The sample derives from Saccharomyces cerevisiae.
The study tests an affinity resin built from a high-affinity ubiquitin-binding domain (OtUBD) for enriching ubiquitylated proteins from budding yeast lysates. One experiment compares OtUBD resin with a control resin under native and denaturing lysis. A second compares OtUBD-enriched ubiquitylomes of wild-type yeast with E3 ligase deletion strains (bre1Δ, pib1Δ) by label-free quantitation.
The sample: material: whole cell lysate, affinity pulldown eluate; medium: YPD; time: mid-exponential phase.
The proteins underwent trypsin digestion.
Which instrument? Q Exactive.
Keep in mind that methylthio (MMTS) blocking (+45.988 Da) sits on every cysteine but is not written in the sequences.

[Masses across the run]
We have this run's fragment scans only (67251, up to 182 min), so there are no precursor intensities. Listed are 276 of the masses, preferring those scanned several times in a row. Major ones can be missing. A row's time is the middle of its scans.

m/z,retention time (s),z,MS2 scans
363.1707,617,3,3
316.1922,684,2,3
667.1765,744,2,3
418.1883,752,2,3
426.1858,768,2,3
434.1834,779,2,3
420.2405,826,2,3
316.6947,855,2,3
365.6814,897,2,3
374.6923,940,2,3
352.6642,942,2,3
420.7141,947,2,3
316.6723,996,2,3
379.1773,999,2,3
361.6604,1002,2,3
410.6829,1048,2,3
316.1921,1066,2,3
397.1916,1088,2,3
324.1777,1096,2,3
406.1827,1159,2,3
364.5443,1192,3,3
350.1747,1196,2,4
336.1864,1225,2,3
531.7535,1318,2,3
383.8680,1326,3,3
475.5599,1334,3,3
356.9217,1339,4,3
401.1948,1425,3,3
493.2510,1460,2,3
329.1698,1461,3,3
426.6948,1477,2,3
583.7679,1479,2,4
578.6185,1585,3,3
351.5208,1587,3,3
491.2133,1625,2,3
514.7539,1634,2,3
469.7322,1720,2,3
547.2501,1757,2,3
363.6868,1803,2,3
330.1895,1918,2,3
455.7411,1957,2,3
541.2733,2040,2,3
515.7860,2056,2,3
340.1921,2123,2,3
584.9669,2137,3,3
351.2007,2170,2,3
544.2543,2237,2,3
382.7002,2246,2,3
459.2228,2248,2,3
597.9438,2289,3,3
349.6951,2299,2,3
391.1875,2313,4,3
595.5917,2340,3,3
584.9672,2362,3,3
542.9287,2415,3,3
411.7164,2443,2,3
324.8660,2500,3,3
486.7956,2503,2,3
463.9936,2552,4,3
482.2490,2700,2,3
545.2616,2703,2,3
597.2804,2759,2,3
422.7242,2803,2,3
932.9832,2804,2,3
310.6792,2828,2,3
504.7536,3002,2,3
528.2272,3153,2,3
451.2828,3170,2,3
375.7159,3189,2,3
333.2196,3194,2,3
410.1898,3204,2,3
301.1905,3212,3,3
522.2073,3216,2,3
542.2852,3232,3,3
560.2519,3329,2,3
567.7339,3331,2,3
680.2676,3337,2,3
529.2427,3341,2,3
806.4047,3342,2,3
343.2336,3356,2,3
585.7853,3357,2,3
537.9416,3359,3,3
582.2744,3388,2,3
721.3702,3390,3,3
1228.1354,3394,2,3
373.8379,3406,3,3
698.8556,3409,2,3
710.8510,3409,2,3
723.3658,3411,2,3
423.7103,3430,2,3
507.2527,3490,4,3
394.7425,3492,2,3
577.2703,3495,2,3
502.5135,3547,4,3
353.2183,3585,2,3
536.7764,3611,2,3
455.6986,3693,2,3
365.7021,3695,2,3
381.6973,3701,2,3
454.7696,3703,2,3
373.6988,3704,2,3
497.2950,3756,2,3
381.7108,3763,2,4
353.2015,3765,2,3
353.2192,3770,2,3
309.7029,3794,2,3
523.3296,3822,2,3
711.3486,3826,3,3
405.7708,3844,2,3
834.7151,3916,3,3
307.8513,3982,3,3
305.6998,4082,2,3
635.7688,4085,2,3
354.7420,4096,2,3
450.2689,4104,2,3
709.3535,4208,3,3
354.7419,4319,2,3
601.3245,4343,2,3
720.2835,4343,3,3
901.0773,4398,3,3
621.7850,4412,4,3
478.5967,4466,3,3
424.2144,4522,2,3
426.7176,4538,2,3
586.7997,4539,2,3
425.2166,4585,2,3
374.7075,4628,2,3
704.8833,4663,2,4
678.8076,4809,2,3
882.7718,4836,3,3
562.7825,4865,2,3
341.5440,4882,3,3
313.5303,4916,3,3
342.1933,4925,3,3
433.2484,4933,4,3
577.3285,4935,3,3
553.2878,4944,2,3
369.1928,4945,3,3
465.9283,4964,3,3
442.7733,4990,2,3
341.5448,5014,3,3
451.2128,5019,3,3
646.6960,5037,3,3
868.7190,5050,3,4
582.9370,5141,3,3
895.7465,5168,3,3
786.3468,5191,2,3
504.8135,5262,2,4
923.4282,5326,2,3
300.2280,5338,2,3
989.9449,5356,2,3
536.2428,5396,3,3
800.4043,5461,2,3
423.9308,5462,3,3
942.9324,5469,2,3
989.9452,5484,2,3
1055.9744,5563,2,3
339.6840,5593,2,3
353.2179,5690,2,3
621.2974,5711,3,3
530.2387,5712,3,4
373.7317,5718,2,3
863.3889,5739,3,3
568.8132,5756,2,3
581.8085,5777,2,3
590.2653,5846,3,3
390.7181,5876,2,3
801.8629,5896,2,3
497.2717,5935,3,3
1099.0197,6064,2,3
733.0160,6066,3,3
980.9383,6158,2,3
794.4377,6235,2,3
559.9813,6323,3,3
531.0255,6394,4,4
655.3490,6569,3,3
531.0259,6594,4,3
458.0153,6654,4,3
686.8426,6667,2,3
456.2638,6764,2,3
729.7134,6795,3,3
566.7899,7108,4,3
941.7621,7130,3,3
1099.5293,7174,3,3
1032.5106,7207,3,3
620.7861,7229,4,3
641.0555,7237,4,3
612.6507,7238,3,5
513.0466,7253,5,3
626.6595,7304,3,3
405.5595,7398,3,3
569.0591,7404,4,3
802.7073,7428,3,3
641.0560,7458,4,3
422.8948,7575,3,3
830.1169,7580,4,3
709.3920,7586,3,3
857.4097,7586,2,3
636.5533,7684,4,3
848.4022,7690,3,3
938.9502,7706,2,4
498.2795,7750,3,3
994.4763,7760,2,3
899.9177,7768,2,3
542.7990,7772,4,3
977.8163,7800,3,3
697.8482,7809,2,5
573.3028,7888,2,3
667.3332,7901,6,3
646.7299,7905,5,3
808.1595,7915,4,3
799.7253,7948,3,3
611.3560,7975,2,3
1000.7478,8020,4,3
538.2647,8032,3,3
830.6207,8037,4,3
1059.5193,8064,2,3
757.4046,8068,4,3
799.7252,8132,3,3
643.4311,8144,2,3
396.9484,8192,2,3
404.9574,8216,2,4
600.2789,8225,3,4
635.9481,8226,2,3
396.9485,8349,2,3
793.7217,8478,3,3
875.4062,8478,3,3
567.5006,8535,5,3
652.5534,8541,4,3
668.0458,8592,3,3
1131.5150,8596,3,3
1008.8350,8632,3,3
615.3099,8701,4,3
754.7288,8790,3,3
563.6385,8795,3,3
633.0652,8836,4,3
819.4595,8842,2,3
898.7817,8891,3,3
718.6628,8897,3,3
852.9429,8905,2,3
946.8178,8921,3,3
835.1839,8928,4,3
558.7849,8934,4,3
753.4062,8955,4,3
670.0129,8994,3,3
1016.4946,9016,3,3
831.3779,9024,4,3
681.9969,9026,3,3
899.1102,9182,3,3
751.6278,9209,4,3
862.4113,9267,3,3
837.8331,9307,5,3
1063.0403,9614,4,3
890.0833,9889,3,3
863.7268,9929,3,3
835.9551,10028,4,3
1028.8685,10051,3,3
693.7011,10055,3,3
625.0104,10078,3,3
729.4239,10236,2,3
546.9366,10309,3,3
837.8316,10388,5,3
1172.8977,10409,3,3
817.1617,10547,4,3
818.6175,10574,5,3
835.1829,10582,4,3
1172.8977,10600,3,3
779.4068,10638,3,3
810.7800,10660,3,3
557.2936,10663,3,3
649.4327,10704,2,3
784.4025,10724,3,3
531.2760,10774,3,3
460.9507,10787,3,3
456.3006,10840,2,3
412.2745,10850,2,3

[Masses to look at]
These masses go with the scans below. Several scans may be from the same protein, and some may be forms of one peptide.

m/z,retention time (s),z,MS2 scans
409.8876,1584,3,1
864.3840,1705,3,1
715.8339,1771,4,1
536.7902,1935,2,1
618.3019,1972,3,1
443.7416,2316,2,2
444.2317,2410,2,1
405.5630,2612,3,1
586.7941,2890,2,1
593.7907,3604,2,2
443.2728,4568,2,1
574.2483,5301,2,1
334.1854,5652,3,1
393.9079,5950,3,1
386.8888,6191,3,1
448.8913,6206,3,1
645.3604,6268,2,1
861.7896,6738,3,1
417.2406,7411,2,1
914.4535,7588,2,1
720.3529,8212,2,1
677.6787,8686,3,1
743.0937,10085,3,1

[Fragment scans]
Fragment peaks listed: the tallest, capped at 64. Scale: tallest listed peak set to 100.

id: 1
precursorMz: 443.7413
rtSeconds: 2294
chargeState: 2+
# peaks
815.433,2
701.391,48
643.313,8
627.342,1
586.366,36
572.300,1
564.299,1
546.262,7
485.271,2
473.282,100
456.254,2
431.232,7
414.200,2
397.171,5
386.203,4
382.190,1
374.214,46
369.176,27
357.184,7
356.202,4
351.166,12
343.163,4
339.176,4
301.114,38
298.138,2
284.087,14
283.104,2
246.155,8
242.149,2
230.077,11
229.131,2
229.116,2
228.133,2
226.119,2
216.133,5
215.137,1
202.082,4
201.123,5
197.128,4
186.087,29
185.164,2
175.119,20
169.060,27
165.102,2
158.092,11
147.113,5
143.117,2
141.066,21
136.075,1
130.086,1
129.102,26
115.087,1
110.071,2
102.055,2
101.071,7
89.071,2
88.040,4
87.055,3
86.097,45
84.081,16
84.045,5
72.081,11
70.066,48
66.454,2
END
Possible sequences:
1. ANDLVQAR - 0.99
From: Small ribosomal subunit protein uS11B (RPS14B, P39516)
Peak labels: 72.081 (imm(V)), 84.045 (imm(Q-NH3)), 86.097 (imm(L/I)), 87.055 (imm(N)), 88.040 (imm(D)), 101.071 (imm(Q)), 158.092 (a2), 169.060 (b2-NH3), 175.119 (y1), 186.087 (b2), 201.123 (DL-CO internal), 202.082 (ND-CO internal), 228.133 (VQ internal), 229.116 (DL internal), 229.131 (y2-NH3), 230.077 (ND internal), 246.155 (y2), 283.104 (b3-H2O), 284.087 (b3-NH3), 301.114 (b3), 343.163 (NDL internal), 356.202 (y3-H2O), 357.184 (y3-NH3), 374.214 (y3), 386.203 (a4), 397.171 (b4-NH3), 414.200 (b4), 456.254 (y4-NH3), 473.282 (y4), 586.366 (y5), 701.391 (y6), 815.433 (y7)

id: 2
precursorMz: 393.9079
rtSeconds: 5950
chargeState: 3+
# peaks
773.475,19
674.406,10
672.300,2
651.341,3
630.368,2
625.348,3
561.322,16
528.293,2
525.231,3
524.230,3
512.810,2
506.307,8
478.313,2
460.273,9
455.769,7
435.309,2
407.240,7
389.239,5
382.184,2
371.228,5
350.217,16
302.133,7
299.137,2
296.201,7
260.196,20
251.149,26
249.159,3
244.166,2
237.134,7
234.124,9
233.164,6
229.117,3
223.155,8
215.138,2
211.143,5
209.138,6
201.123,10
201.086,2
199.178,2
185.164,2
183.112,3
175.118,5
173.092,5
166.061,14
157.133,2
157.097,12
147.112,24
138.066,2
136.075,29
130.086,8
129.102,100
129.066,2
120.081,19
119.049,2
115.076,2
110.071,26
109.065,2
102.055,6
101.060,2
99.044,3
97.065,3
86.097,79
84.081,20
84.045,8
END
Possible sequences:
1. GVIHVITAELK - 0.99
From: Morphogenesis-related protein MSB1 (MSB1, P21339)
Peak labels: 84.045 (imm(E-H2O)), 84.081 (imm(K-NH3)), 86.097 (imm(L/I)), 102.055 (imm(E)), 110.071 (imm(H)), 129.102 (a2), 130.086 (y1-NH3), 147.112 (y1), 157.097 (b2), 173.092 (TA internal), 201.086 (AE internal), 209.138 (HV-CO internal), 215.138 (IT internal), 223.155 (IH-CO internal), 237.134 (HV internal), 251.149 (IH internal), 260.196 (y2), 302.133 (TAE internal), 350.217 (VIH internal), 371.228 (y3-H2O), 389.239 (y3), 407.240 (b4), 455.769 (y8²⁺), 460.273 (y4), 478.313 (a5), 506.307 (b5), 561.322 (y5), 674.406 (y6), 773.475 (y7)

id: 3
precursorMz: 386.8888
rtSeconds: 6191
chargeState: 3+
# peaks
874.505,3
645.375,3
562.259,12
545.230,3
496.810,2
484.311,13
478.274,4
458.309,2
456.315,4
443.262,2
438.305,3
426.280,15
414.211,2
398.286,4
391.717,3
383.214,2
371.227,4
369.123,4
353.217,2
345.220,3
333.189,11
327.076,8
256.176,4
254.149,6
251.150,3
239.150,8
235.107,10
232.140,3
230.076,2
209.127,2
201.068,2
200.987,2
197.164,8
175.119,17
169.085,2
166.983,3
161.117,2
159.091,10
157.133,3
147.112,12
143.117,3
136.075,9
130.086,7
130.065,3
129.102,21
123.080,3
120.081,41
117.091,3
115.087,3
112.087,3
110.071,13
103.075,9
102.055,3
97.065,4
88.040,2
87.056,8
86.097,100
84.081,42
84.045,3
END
Possible sequences:
1. KIELLNDWK - 0.99
From: SAGA complex/transcription factor TFIID complex subunit TAF12 (TAF12, Q03761)
Peak labels: 84.045 (imm(E-H2O)), 84.081 (imm(K-NH3)), 86.097 (imm(L/I)), 87.056 (imm(N)), 88.040 (imm(D)), 102.055 (imm(E)), 129.102 (y1-H2O), 130.086 (y1-NH3), 147.112 (y1), 159.091 (imm(W)), 333.189 (y2), 353.217 (b3-H2O), 371.227 (b3), 456.315 (a4), 484.311 (b4), 545.230 (y4-NH3), 562.259 (y4)

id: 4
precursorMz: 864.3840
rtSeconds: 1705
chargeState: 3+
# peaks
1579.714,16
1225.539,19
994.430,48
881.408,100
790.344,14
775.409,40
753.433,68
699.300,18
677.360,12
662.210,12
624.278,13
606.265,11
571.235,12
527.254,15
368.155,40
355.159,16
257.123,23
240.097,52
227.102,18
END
Possible sequences:
1. QQQQQQDQPEQSEQPEQHQDK - 0.90
From: 26S proteasome regulatory subunit RPN10 (RPN10, P38886)
Peak labels: 227.102 (PE internal), 240.097 (b2-NH3), 257.123 (b2), 355.159 (QPE internal), 368.155 (b3-NH3), 527.254 (y4), 571.235 (PEQSE internal), 790.344 (y13²⁺), 881.408 (y7), 994.430 (b8-H2O), 1225.539 (y10)

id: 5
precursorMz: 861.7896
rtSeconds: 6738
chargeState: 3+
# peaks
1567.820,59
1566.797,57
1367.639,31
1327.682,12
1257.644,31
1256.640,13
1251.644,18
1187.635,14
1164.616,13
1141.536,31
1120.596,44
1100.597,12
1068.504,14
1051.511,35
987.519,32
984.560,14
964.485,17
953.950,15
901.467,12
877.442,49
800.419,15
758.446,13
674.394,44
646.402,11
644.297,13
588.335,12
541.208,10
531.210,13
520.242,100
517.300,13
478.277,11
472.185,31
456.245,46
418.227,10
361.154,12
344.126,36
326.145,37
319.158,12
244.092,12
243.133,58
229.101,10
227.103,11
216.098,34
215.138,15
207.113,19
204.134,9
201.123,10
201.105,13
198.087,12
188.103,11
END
Possible sequences:
1. NTQPVLNLHPAAAPTNDAGLAVVDGK - 0.90
From: Uncharacterized protein YLR177W (YLR177W, Q06251)
Peak labels: 188.103 (a2), 198.087 (b2-H2O), 201.105 (y4-NH3²⁺), 204.134 (y2), 216.098 (b2), 244.092 (DAG internal), 319.158 (y3), 326.145 (b3-H2O), 418.227 (y4), 478.277 (LNLH internal), 517.300 (y5), 588.335 (y6), 674.394 (PVLNLH internal), 758.446 (y8), 1120.596 (y23²⁺), 1256.640 (y13), 1327.682 (y14), 1566.797 (y17)
Probably co-isolated: PMDQSISSPLFPM(ox)EK/2 at m/z 861.90, with 229.101 (b2), 344.126 (b3), 472.185 (b4), 520.242 (y4), 877.442 (y7), 964.485 (y8), 1051.511 (y9)

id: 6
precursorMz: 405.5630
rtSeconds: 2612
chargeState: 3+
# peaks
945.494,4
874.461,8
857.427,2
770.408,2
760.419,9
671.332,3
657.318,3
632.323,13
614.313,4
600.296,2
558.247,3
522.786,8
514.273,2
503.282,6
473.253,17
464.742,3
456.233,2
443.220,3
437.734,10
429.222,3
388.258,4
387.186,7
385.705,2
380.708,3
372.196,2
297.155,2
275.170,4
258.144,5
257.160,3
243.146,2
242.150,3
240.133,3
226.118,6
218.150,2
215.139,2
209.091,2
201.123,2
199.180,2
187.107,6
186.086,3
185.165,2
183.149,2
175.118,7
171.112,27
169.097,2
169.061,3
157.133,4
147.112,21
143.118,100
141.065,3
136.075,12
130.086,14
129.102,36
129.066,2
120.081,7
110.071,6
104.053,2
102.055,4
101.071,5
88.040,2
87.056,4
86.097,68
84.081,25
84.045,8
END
Possible sequences:
1. GLVANKEDLQK - 0.99
From: Ribosome maturation protein SDO1 (SDO1, Q07953)
Peak labels: 84.045 (imm(E-H2O)), 84.081 (imm(K-NH3)), 86.097 (imm(L/I)), 87.056 (imm(N)), 88.040 (imm(D)), 101.071 (imm(Q)), 102.055 (imm(E)), 129.102 (y1-H2O), 130.086 (y1-NH3), 143.118 (a2), 147.112 (y1), 171.112 (b2), 186.086 (AN internal), 242.150 (LQ internal), 243.146 (NK internal), 257.160 (y2-H2O), 258.144 (y2-NH3), 275.170 (y2), 372.196 (y6-NH3²⁺), 388.258 (y3), 429.222 (y7-NH3²⁺), 437.734 (y7²⁺), 443.220 (ANKE internal), 464.742 (y8-NH3²⁺), 473.253 (y8²⁺), 503.282 (y4), 514.273 (y9-NH3²⁺), 522.786 (y9²⁺), 614.313 (y5-H2O), 632.323 (y5), 760.419 (y6), 857.427 (y7-NH3), 874.461 (y7), 945.494 (y8)

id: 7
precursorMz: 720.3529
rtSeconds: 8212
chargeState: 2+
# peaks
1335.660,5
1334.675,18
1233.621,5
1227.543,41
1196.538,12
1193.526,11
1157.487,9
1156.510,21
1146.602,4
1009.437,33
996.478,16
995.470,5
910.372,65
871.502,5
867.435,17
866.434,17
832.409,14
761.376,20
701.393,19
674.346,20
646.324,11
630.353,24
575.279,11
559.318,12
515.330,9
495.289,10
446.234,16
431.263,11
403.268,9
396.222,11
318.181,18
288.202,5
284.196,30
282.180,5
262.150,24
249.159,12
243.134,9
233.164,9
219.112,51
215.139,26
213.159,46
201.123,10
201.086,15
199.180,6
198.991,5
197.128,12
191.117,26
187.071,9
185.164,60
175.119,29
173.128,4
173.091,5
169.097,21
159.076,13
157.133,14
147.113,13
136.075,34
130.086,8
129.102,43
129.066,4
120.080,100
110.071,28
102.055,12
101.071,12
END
Possible sequences:
1. IVAFVCSPISDSR - 0.99
From: 26S proteasome regulatory subunit RPN10 (RPN10, P38886)
Peak labels: 120.080 (imm(F)), 173.128 (IS-CO internal), 175.119 (y1), 185.164 (a2), 191.117 (AF-CO internal), 201.123 (IS internal), 213.159 (b2), 219.112 (AF internal), 262.150 (y2), 284.196 (b3), 318.181 (VAF internal), 403.268 (a4), 431.263 (b4), 674.346 (y6), 761.376 (y7), 910.372 (y8), 1009.437 (y9), 1156.510 (y10), 1227.543 (y11)

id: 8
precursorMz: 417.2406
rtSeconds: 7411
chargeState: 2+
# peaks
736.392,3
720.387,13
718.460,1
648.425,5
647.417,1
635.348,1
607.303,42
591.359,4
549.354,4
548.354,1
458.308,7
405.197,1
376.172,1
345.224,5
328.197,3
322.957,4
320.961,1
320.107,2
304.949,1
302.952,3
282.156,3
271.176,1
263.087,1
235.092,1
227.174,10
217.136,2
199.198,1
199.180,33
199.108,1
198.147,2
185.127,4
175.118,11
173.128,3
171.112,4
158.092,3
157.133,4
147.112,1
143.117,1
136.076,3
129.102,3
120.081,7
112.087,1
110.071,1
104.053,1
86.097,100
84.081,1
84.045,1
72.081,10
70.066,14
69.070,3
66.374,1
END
Possible sequences:
1. ILCLGIR - 0.99
From: GPI transamidase component GAA1 (GAA1, P39012)
Peak labels: 86.097 (imm(L/I)), 112.087 (imm(R-NH3)), 143.117 (LG-CO internal), 158.092 (y1-NH3), 171.112 (LG internal), 175.118 (y1), 199.180 (a2), 227.174 (b2), 235.092 (LC-CO internal), 263.087 (LC internal), 271.176 (y2-NH3), 320.107 (CLG internal), 328.197 (y3-NH3), 345.224 (y3), 376.172 (b3), 458.308 (y4), 607.303 (y5), 720.387 (y6)

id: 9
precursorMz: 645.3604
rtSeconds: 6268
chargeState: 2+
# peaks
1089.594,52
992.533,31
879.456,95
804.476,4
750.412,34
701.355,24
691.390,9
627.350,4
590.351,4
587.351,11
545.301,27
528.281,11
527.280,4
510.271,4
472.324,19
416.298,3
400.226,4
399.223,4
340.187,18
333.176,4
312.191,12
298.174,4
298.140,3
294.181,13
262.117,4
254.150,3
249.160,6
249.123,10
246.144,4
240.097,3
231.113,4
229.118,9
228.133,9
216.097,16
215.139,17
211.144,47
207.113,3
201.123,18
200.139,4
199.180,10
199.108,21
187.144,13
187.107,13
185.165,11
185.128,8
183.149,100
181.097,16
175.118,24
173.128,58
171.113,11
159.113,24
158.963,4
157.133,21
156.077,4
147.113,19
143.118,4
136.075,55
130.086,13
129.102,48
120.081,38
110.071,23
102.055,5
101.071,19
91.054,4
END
Possible sequences:
1. TVPIEYDVVVR - 0.99
From: Putative tyrosine-protein phosphatase OCA6 (OCA6, Q12454)
Peak labels: 102.055 (imm(E)), 136.075 (imm(Y)), 173.128 (a2), 175.118 (y1), 201.123 (b2), 294.181 (y5²⁺), 298.174 (b3), 340.187 (PIE internal), 472.324 (y4), 545.301 (y9²⁺), 587.351 (y5), 750.412 (y6), 879.456 (y7), 992.533 (y8), 1089.594 (y9)

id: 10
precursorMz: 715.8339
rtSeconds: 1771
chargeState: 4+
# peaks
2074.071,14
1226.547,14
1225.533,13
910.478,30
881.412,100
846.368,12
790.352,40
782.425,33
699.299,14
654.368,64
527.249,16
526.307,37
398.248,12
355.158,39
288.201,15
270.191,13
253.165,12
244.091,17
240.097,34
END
Relative to scan 4, the neutral mass is about 269.18 Da heavier. Shared peaks include that scan's y4, y7, y10 and y13²⁺. Moved by the same mass: scan 4's b2 to 526.307 (b4 here).
Possible sequences:
1. LRQQQQQQDQPEQSEQPEQHQDK - 0.90
From: 26S proteasome regulatory subunit RPN10 (RPN10, P38886)
Peak labels: 244.091 (QD internal), 253.165 (b2-NH3), 270.191 (b2), 355.158 (QPE internal), 398.248 (b3), 526.307 (b4), 527.249 (y4), 654.368 (b5), 782.425 (b6), 790.352 (y13²⁺), 881.412 (y7), 910.478 (b7), 1225.533 (y10), 1226.547 (y10 M+1)

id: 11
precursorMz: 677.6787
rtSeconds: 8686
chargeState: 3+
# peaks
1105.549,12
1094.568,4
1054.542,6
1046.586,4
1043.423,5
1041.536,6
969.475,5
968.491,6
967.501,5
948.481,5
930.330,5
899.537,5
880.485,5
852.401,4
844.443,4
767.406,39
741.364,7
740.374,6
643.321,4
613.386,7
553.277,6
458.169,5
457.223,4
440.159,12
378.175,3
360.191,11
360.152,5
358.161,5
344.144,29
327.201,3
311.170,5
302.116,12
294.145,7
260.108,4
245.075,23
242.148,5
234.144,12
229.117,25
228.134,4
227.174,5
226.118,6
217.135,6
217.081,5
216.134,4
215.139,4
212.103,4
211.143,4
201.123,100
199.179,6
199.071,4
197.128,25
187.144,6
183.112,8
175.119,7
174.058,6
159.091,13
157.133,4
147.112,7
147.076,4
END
Possible sequences:
1. DLDEVLQIHQVFM(ox)NVSK - 0.90
From: Ribosome maturation protein SDO1 (SDO1, Q07953)
Peak labels: 147.112 (y1), 201.123 (a2), 216.134 (y2-H2O), 229.117 (b2), 234.144 (y2), 344.144 (b3), 358.161 (LDE internal), 553.277 (y9²⁺), 741.364 (y6), 844.443 (y14²⁺), 968.491 (y8), 1105.549 (y9)

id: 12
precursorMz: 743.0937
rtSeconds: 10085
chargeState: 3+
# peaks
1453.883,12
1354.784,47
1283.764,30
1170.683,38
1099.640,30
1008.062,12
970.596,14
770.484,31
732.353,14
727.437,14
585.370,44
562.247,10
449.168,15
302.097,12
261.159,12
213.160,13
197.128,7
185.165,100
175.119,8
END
Possible sequences:
1. VIN(deam)GEFLVALAESIGKPSLIR - 0.90
From: E3 ubiquitin-protein ligase PEP5 (PEP5, P12868)
Peak labels: 175.119 (y1), 185.165 (a2), 213.160 (b2), 261.159 (FL internal), 302.097 (N(deam)GE internal), 449.168 (N(deam)GEF internal), 585.370 (y5), 727.437 (y14²⁺), 770.484 (y7), 970.596 (y9), 1008.062 (y19²⁺), 1099.640 (y10), 1170.683 (y11), 1283.764 (y12), 1354.784 (y13), 1453.883 (y14)

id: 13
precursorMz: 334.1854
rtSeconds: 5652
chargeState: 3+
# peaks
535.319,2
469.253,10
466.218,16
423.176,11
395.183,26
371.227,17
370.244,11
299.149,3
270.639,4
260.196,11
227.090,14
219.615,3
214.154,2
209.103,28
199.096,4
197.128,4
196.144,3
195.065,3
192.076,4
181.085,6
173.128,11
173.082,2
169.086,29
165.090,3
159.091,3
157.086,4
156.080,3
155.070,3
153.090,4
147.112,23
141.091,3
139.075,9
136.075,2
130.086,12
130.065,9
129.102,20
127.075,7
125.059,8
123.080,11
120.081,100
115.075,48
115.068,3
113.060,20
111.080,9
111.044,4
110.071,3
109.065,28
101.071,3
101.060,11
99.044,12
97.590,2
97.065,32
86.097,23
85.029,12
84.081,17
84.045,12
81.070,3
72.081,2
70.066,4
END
Possible sequences:
1. AHWAFQLK - 0.90
From: Inactive metallocarboxypeptidase ECM14 (ECM14, P38836)
Peak labels: 84.045 (imm(Q-NH3)), 84.081 (imm(K-NH3)), 86.097 (imm(L/I)), 101.071 (imm(Q)), 110.071 (imm(H)), 120.081 (imm(F)), 129.102 (y1-H2O), 130.086 (y1-NH3), 147.112 (y1), 159.091 (imm(W)), 209.103 (b2), 260.196 (y2), 370.244 (y3-H2O), 371.227 (y3-NH3), 395.183 (b3), 466.218 (b4), 535.319 (y4)

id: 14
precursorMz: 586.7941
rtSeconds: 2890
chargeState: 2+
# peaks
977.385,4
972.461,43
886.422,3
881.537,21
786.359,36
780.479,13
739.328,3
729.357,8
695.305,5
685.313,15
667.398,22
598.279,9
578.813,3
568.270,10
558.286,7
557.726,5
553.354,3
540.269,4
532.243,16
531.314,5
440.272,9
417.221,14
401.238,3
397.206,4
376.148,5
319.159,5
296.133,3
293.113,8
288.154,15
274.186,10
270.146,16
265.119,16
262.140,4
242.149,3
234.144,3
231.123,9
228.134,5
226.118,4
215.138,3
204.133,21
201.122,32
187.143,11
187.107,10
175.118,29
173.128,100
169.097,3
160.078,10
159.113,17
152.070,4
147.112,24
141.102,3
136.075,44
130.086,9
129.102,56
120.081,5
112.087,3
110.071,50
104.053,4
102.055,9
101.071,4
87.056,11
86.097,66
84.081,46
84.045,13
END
Possible sequences:
1. SISVTSSNYSK - 0.99
From: GTPase-interacting component 2 (GIC2, Q06648)
Peak labels: 84.081 (imm(K-NH3)), 86.097 (imm(L/I)), 87.056 (imm(N)), 129.102 (y1-H2O), 130.086 (y1-NH3), 136.075 (imm(Y)), 147.112 (y1), 159.113 (SV-CO internal), 169.097 (SV-H2O internal), 173.128 (a2), 187.107 (SV internal), 201.122 (b2), 234.144 (y2), 270.146 (b3-H2O), 288.154 (b3), 397.206 (y3), 401.238 (ISVT internal), 598.279 (y5), 685.313 (y6), 786.359 (y7), 972.461 (y9)
Probably co-isolated: EYTINLHKR/2 at m/z 587.32, with 175.118 (y1), 293.113 (b2), 440.272 (y3), 553.354 (y4), 667.398 (y5), 780.479 (y6)

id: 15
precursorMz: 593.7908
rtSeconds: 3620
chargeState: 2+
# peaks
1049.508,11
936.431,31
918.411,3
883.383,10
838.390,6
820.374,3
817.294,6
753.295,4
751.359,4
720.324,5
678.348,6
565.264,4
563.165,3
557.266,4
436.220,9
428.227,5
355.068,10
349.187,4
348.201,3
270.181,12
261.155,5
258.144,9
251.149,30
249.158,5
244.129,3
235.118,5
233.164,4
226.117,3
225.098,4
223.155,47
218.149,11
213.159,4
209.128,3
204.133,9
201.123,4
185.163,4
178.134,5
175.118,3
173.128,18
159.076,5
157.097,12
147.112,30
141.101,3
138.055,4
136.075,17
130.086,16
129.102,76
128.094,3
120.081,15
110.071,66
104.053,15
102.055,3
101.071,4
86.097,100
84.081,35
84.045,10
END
Possible sequences:
1. HIEELESMAK - 0.99
From: AP-1 complex subunit beta-1 (APL2, P36000)
Peak labels: 84.045 (imm(E-H2O)), 84.081 (imm(K-NH3)), 86.097 (imm(L/I)), 102.055 (imm(E)), 104.053 (imm(M)), 110.071 (imm(H)), 129.102 (y1-H2O), 130.086 (y1-NH3), 147.112 (y1), 201.123 (y2-NH3), 218.149 (y2), 223.155 (a2), 251.149 (b2), 349.187 (y3), 436.220 (y4), 565.264 (y5), 678.348 (y6), 751.359 (b6), 820.374 (b7-H2O), 838.390 (b7), 918.411 (y8-H2O), 936.431 (y8), 1049.508 (y9)

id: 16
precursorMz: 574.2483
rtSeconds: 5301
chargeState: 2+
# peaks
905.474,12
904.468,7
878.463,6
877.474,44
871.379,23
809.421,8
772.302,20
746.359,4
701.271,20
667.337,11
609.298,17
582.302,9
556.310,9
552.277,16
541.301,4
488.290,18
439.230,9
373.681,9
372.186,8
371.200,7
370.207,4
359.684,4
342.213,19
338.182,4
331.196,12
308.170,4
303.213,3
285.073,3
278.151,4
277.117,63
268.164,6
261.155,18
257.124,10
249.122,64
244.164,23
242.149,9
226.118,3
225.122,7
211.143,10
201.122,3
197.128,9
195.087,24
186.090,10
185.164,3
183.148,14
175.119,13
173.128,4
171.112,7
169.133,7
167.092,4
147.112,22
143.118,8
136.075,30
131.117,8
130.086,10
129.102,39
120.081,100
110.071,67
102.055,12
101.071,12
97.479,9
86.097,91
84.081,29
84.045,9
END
Possible sequences:
1. FEVACYQNK - 0.99
From: Ribosome maturation protein SDO1 (SDO1, Q07953)
Peak labels: 84.045 (imm(E-H2O)), 84.081 (imm(K-NH3)), 101.071 (imm(Q)), 102.055 (imm(E)), 120.081 (imm(F)), 129.102 (y1-H2O), 130.086 (y1-NH3), 136.075 (imm(Y)), 147.112 (y1), 249.122 (a2), 261.155 (y2), 277.117 (b2), 371.200 (y3-H2O), 372.186 (y3-NH3), 552.277 (y4), 701.271 (y5), 772.302 (y6), 871.379 (y7)
Probably co-isolated: GHITEAHVPIIDTYR/3 at m/z 574.64, with 175.119 (y1), 195.087 (b2), 308.170 (b3), 338.182 (y2), 439.230 (y3), 609.298 (b6), 667.337 (y5), 746.359 (b7), 877.474 (y7)

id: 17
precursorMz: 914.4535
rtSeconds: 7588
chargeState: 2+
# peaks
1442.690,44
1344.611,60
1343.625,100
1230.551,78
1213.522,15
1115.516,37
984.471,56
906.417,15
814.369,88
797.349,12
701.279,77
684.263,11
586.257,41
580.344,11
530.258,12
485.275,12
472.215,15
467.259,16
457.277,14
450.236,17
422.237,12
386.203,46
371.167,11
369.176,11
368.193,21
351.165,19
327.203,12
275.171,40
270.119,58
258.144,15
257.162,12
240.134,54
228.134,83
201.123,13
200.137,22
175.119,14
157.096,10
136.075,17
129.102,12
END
Possible sequences:
1. GTVQVLDMAVIDNTTHN - 0.90
From: Ribosome maturation protein SDO1 (SDO1, Q07953)
Peak labels: 200.137 (VQ-CO internal), 201.123 (TV internal), 228.134 (VQ internal), 240.134 (b3-H2O), 258.144 (b3), 270.119 (y2), 327.203 (VQV internal), 368.193 (b4-H2O), 369.176 (b4-NH3), 371.167 (y3), 386.203 (b4), 457.277 (a5), 467.259 (b5-H2O), 472.215 (y4), 485.275 (b5), 580.344 (b6-H2O), 586.257 (y5), 684.263 (y6-NH3), 701.279 (y6), 797.349 (y7-NH3), 814.369 (y7), 984.471 (y9), 1115.516 (y10), 1213.522 (y11-NH3), 1230.551 (y11), 1343.625 (y12), 1442.690 (y13)

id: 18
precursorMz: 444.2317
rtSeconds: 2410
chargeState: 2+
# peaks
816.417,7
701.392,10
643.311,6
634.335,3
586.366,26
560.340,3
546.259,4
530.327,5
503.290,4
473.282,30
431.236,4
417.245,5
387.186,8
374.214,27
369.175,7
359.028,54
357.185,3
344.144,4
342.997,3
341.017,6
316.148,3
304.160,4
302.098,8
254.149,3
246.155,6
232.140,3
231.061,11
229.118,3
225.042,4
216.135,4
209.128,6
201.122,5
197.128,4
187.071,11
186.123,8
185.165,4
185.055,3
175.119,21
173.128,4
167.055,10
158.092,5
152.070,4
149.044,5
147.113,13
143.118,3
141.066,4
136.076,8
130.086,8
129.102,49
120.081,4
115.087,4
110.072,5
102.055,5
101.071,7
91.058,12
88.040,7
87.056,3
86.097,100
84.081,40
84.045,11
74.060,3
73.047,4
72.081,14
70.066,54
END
Against scan 1, the neutral mass is about 0.98 Da heavier. Shared peaks include that scan's y1, y2, y3, y4, y5 and y6. Moved by the same mass: that scan's b2 to 187.071, b3 to 302.098, y7 to 816.417.
Possible sequences:
1. AN(deam)DLVQAR - 0.99
From: Small ribosomal subunit protein uS11B (RPS14B, P39516)
Peak labels: 72.081 (imm(V)), 84.045 (imm(Q-NH3)), 86.097 (imm(L/I)), 88.040 (imm(D)), 101.071 (imm(Q)), 158.092 (y1-NH3), 175.119 (y1), 187.071 (b2), 246.155 (y2), 302.098 (b3), 344.144 (N(deam)DL internal), 357.185 (y3-NH3), 374.214 (y3), 473.282 (y4), 586.366 (y5), 701.392 (y6), 816.417 (y7)

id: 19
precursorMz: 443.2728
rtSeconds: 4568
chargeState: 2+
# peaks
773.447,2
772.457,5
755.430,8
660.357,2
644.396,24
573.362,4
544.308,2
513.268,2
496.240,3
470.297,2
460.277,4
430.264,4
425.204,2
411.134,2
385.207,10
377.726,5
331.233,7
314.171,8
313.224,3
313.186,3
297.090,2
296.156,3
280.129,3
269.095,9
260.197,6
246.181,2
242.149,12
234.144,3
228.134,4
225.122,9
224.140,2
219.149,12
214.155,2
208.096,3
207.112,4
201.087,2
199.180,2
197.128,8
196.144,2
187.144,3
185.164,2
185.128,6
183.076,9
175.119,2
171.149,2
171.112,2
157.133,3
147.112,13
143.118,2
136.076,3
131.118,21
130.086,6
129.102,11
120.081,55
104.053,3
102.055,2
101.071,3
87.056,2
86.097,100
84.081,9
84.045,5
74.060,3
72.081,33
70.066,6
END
Possible sequences:
1. LQALEAIK - 0.99
From: Ribosome maturation protein SDO1 (SDO1, Q07953)
Peak labels: 84.045 (imm(E-H2O)), 84.081 (imm(K-NH3)), 86.097 (imm(L/I)), 101.071 (imm(Q)), 102.055 (imm(E)), 129.102 (y1-H2O), 130.086 (y1-NH3), 147.112 (y1), 157.133 (AL-CO internal), 183.076 (EA-H2O internal), 185.128 (AL internal), 201.087 (EA internal), 214.155 (a2), 224.140 (b2-H2O), 225.122 (b2-NH3), 242.149 (b2), 260.197 (y2), 313.186 (b3), 313.224 (y3-H2O), 314.171 (ALE internal), 331.233 (y3), 377.726 (y7-H2O²⁺), 385.207 (ALEA internal), 460.277 (y4), 573.362 (y5), 644.396 (y6), 755.430 (y7-NH3), 772.457 (y7)

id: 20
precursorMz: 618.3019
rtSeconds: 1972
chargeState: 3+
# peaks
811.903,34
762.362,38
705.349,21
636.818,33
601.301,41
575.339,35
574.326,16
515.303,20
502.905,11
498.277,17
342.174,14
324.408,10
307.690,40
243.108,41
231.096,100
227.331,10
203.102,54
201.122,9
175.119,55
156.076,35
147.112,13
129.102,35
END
Possible sequences:
1. TEVNHANTNEEVPSRR - 0.99
From: Partitioning protein REP2 (REP2, P03872)
Peak labels: 175.119 (y1), 203.102 (a2), 231.096 (b2), 307.690 (y5²⁺), 498.277 (y4-NH3), 515.303 (y4), 601.301 (y10²⁺), 636.818 (y11²⁺), 705.349 (y12²⁺), 762.362 (y13²⁺), 811.903 (y14²⁺)

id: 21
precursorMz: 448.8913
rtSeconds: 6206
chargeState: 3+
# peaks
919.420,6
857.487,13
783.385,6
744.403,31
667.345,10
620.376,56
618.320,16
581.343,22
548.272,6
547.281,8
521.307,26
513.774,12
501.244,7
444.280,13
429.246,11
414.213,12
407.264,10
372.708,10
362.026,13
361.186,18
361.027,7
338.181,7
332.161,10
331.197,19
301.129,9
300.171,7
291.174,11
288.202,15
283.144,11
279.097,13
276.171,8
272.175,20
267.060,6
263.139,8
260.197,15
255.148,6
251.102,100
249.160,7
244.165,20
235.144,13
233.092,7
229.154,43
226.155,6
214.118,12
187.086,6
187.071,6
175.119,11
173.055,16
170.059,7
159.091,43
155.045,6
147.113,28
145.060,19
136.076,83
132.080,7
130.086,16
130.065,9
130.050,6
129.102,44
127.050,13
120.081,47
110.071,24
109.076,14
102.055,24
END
Possible sequences:
1. DGEWLYHISPK - 0.99
From: Phosphomevalonate kinase (ERG8, P24521)
Peak labels: 102.055 (imm(E)), 110.071 (imm(H)), 129.102 (y1-H2O), 130.086 (y1-NH3), 136.076 (imm(Y)), 145.060 (a2), 147.113 (y1), 155.045 (b2-H2O), 159.091 (imm(W)), 173.055 (b2), 226.155 (y2-H2O), 244.165 (y2), 291.174 (y5²⁺), 331.197 (y3), 338.181 (HIS internal), 372.708 (y6²⁺), 414.213 (LYH internal), 429.246 (y7²⁺), 444.280 (y4), 501.244 (YHIS internal), 513.774 (y8-NH3²⁺), 581.343 (y5), 744.403 (y6), 857.487 (y7)

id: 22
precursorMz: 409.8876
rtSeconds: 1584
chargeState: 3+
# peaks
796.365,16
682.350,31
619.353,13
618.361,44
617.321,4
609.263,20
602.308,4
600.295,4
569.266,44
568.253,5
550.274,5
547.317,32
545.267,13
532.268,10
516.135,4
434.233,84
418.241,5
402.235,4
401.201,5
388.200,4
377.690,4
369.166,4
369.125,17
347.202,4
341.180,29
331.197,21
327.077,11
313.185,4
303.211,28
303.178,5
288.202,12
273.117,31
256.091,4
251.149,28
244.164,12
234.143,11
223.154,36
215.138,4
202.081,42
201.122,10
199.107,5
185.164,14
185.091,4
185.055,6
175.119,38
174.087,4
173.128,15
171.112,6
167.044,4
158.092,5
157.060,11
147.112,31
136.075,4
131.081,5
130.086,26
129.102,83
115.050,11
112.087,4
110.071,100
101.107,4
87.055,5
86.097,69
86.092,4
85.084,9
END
Possible sequences:
1. KPTFHNTAPSK - 0.99
From: Uncharacterized protein YKL023C-A (YKL023C-A, Q2V2P3)
Peak labels: 87.055 (imm(N)), 101.107 (a1), 110.071 (imm(H)), 129.102 (y1-H2O), 130.086 (y1-NH3), 147.112 (y1), 234.143 (y2), 313.185 (y3-H2O), 331.197 (y3), 377.690 (y7²⁺), 402.235 (y4), 532.268 (b10-H2O²⁺), 550.274 (y10²⁺), 600.295 (y6-NH3), 617.321 (y6)

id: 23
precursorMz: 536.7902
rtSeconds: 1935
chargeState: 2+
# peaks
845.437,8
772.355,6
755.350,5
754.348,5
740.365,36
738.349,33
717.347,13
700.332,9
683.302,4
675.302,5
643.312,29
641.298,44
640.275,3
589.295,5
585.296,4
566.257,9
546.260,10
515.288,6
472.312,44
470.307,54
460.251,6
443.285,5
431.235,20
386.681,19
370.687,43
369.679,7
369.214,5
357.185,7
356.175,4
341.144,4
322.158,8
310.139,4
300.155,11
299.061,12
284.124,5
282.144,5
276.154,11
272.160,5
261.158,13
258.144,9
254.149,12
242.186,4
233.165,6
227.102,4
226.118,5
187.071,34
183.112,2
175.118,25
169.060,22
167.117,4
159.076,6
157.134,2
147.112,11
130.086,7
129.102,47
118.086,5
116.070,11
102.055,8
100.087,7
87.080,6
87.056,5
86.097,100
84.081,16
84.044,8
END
Possible sequences:
1. (carb)-ALKQEGAANK - 0.70
2. something unlisted - 0.30
From: Large ribosomal subunit protein eL18B (RPL18B, P0CX50), if the peptide is right
Peak labels: 84.044 (imm(E-H2O)), 84.081 (imm(K-NH3)), 86.097 (imm(L/I)), 87.056 (a1), 102.055 (imm(E)), 129.102 (y1-H2O), 130.086 (y1-NH3), 147.112 (y1), 261.158 (y2), 460.251 (y5), 589.295 (y6), 700.332 (y7-NH3), 717.347 (y7), 845.437 (y8)

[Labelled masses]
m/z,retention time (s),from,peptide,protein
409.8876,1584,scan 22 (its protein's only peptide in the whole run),KPTFHNTAPSK,YKL023C-A (rests on one peptide)
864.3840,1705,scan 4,QQQQQQDQPEQSEQPEQHQDK,RPN10
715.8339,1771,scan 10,LRQQQQQQDQPEQSEQPEQHQDK,RPN10
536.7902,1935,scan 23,(carb)-ALKQEGAANK (uncertain),"RPL18B, if the peptide is right"
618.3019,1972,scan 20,TEVNHANTNEEVPSRR,REP2
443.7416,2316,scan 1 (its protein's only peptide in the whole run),ANDLVQAR,RPS14B (rests on one peptide)
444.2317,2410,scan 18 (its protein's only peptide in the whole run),AN(deam)DLVQAR,RPS14B (rests on one peptide)
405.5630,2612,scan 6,GLVANKEDLQK,SDO1
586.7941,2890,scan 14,SISVTSSNYSK,GIC2
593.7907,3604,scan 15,HIEELESMAK,APL2
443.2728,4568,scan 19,LQALEAIK,SDO1
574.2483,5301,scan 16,FEVACYQNK,SDO1
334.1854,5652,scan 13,AHWAFQLK,ECM14
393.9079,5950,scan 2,GVIHVITAELK,MSB1
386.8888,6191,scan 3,KIELLNDWK,TAF12
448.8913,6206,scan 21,DGEWLYHISPK,ERG8
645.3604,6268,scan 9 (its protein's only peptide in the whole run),TVPIEYDVVVR,OCA6 (rests on one peptide)
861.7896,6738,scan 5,NTQPVLNLHPAAAPTNDAGLAVVDGK,YLR177W
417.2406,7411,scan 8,ILCLGIR,GAA1
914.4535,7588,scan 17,GTVQVLDMAVIDNTTHN,SDO1
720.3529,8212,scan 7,IVAFVCSPISDSR,RPN10
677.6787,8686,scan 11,DLDEVLQIHQVFM(ox)NVSK,SDO1
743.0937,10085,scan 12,VIN(deam)GEFLVALAESIGKPSLIR,PEP5

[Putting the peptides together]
- Scans 4, 7 and 10: 3 peptides of 26S proteasome regulatory subunit RPN10 (RPN10, P38886). These scans cover residues 110-122 and 246-268 of its 268 residues.
- Scans 6, 11, 16, 17 and 19: 5 peptides of Ribosome maturation protein SDO1 (SDO1, Q07953). These scans cover residues 27-35, 46-73, 152-159 and 234-250 of its 250 residues.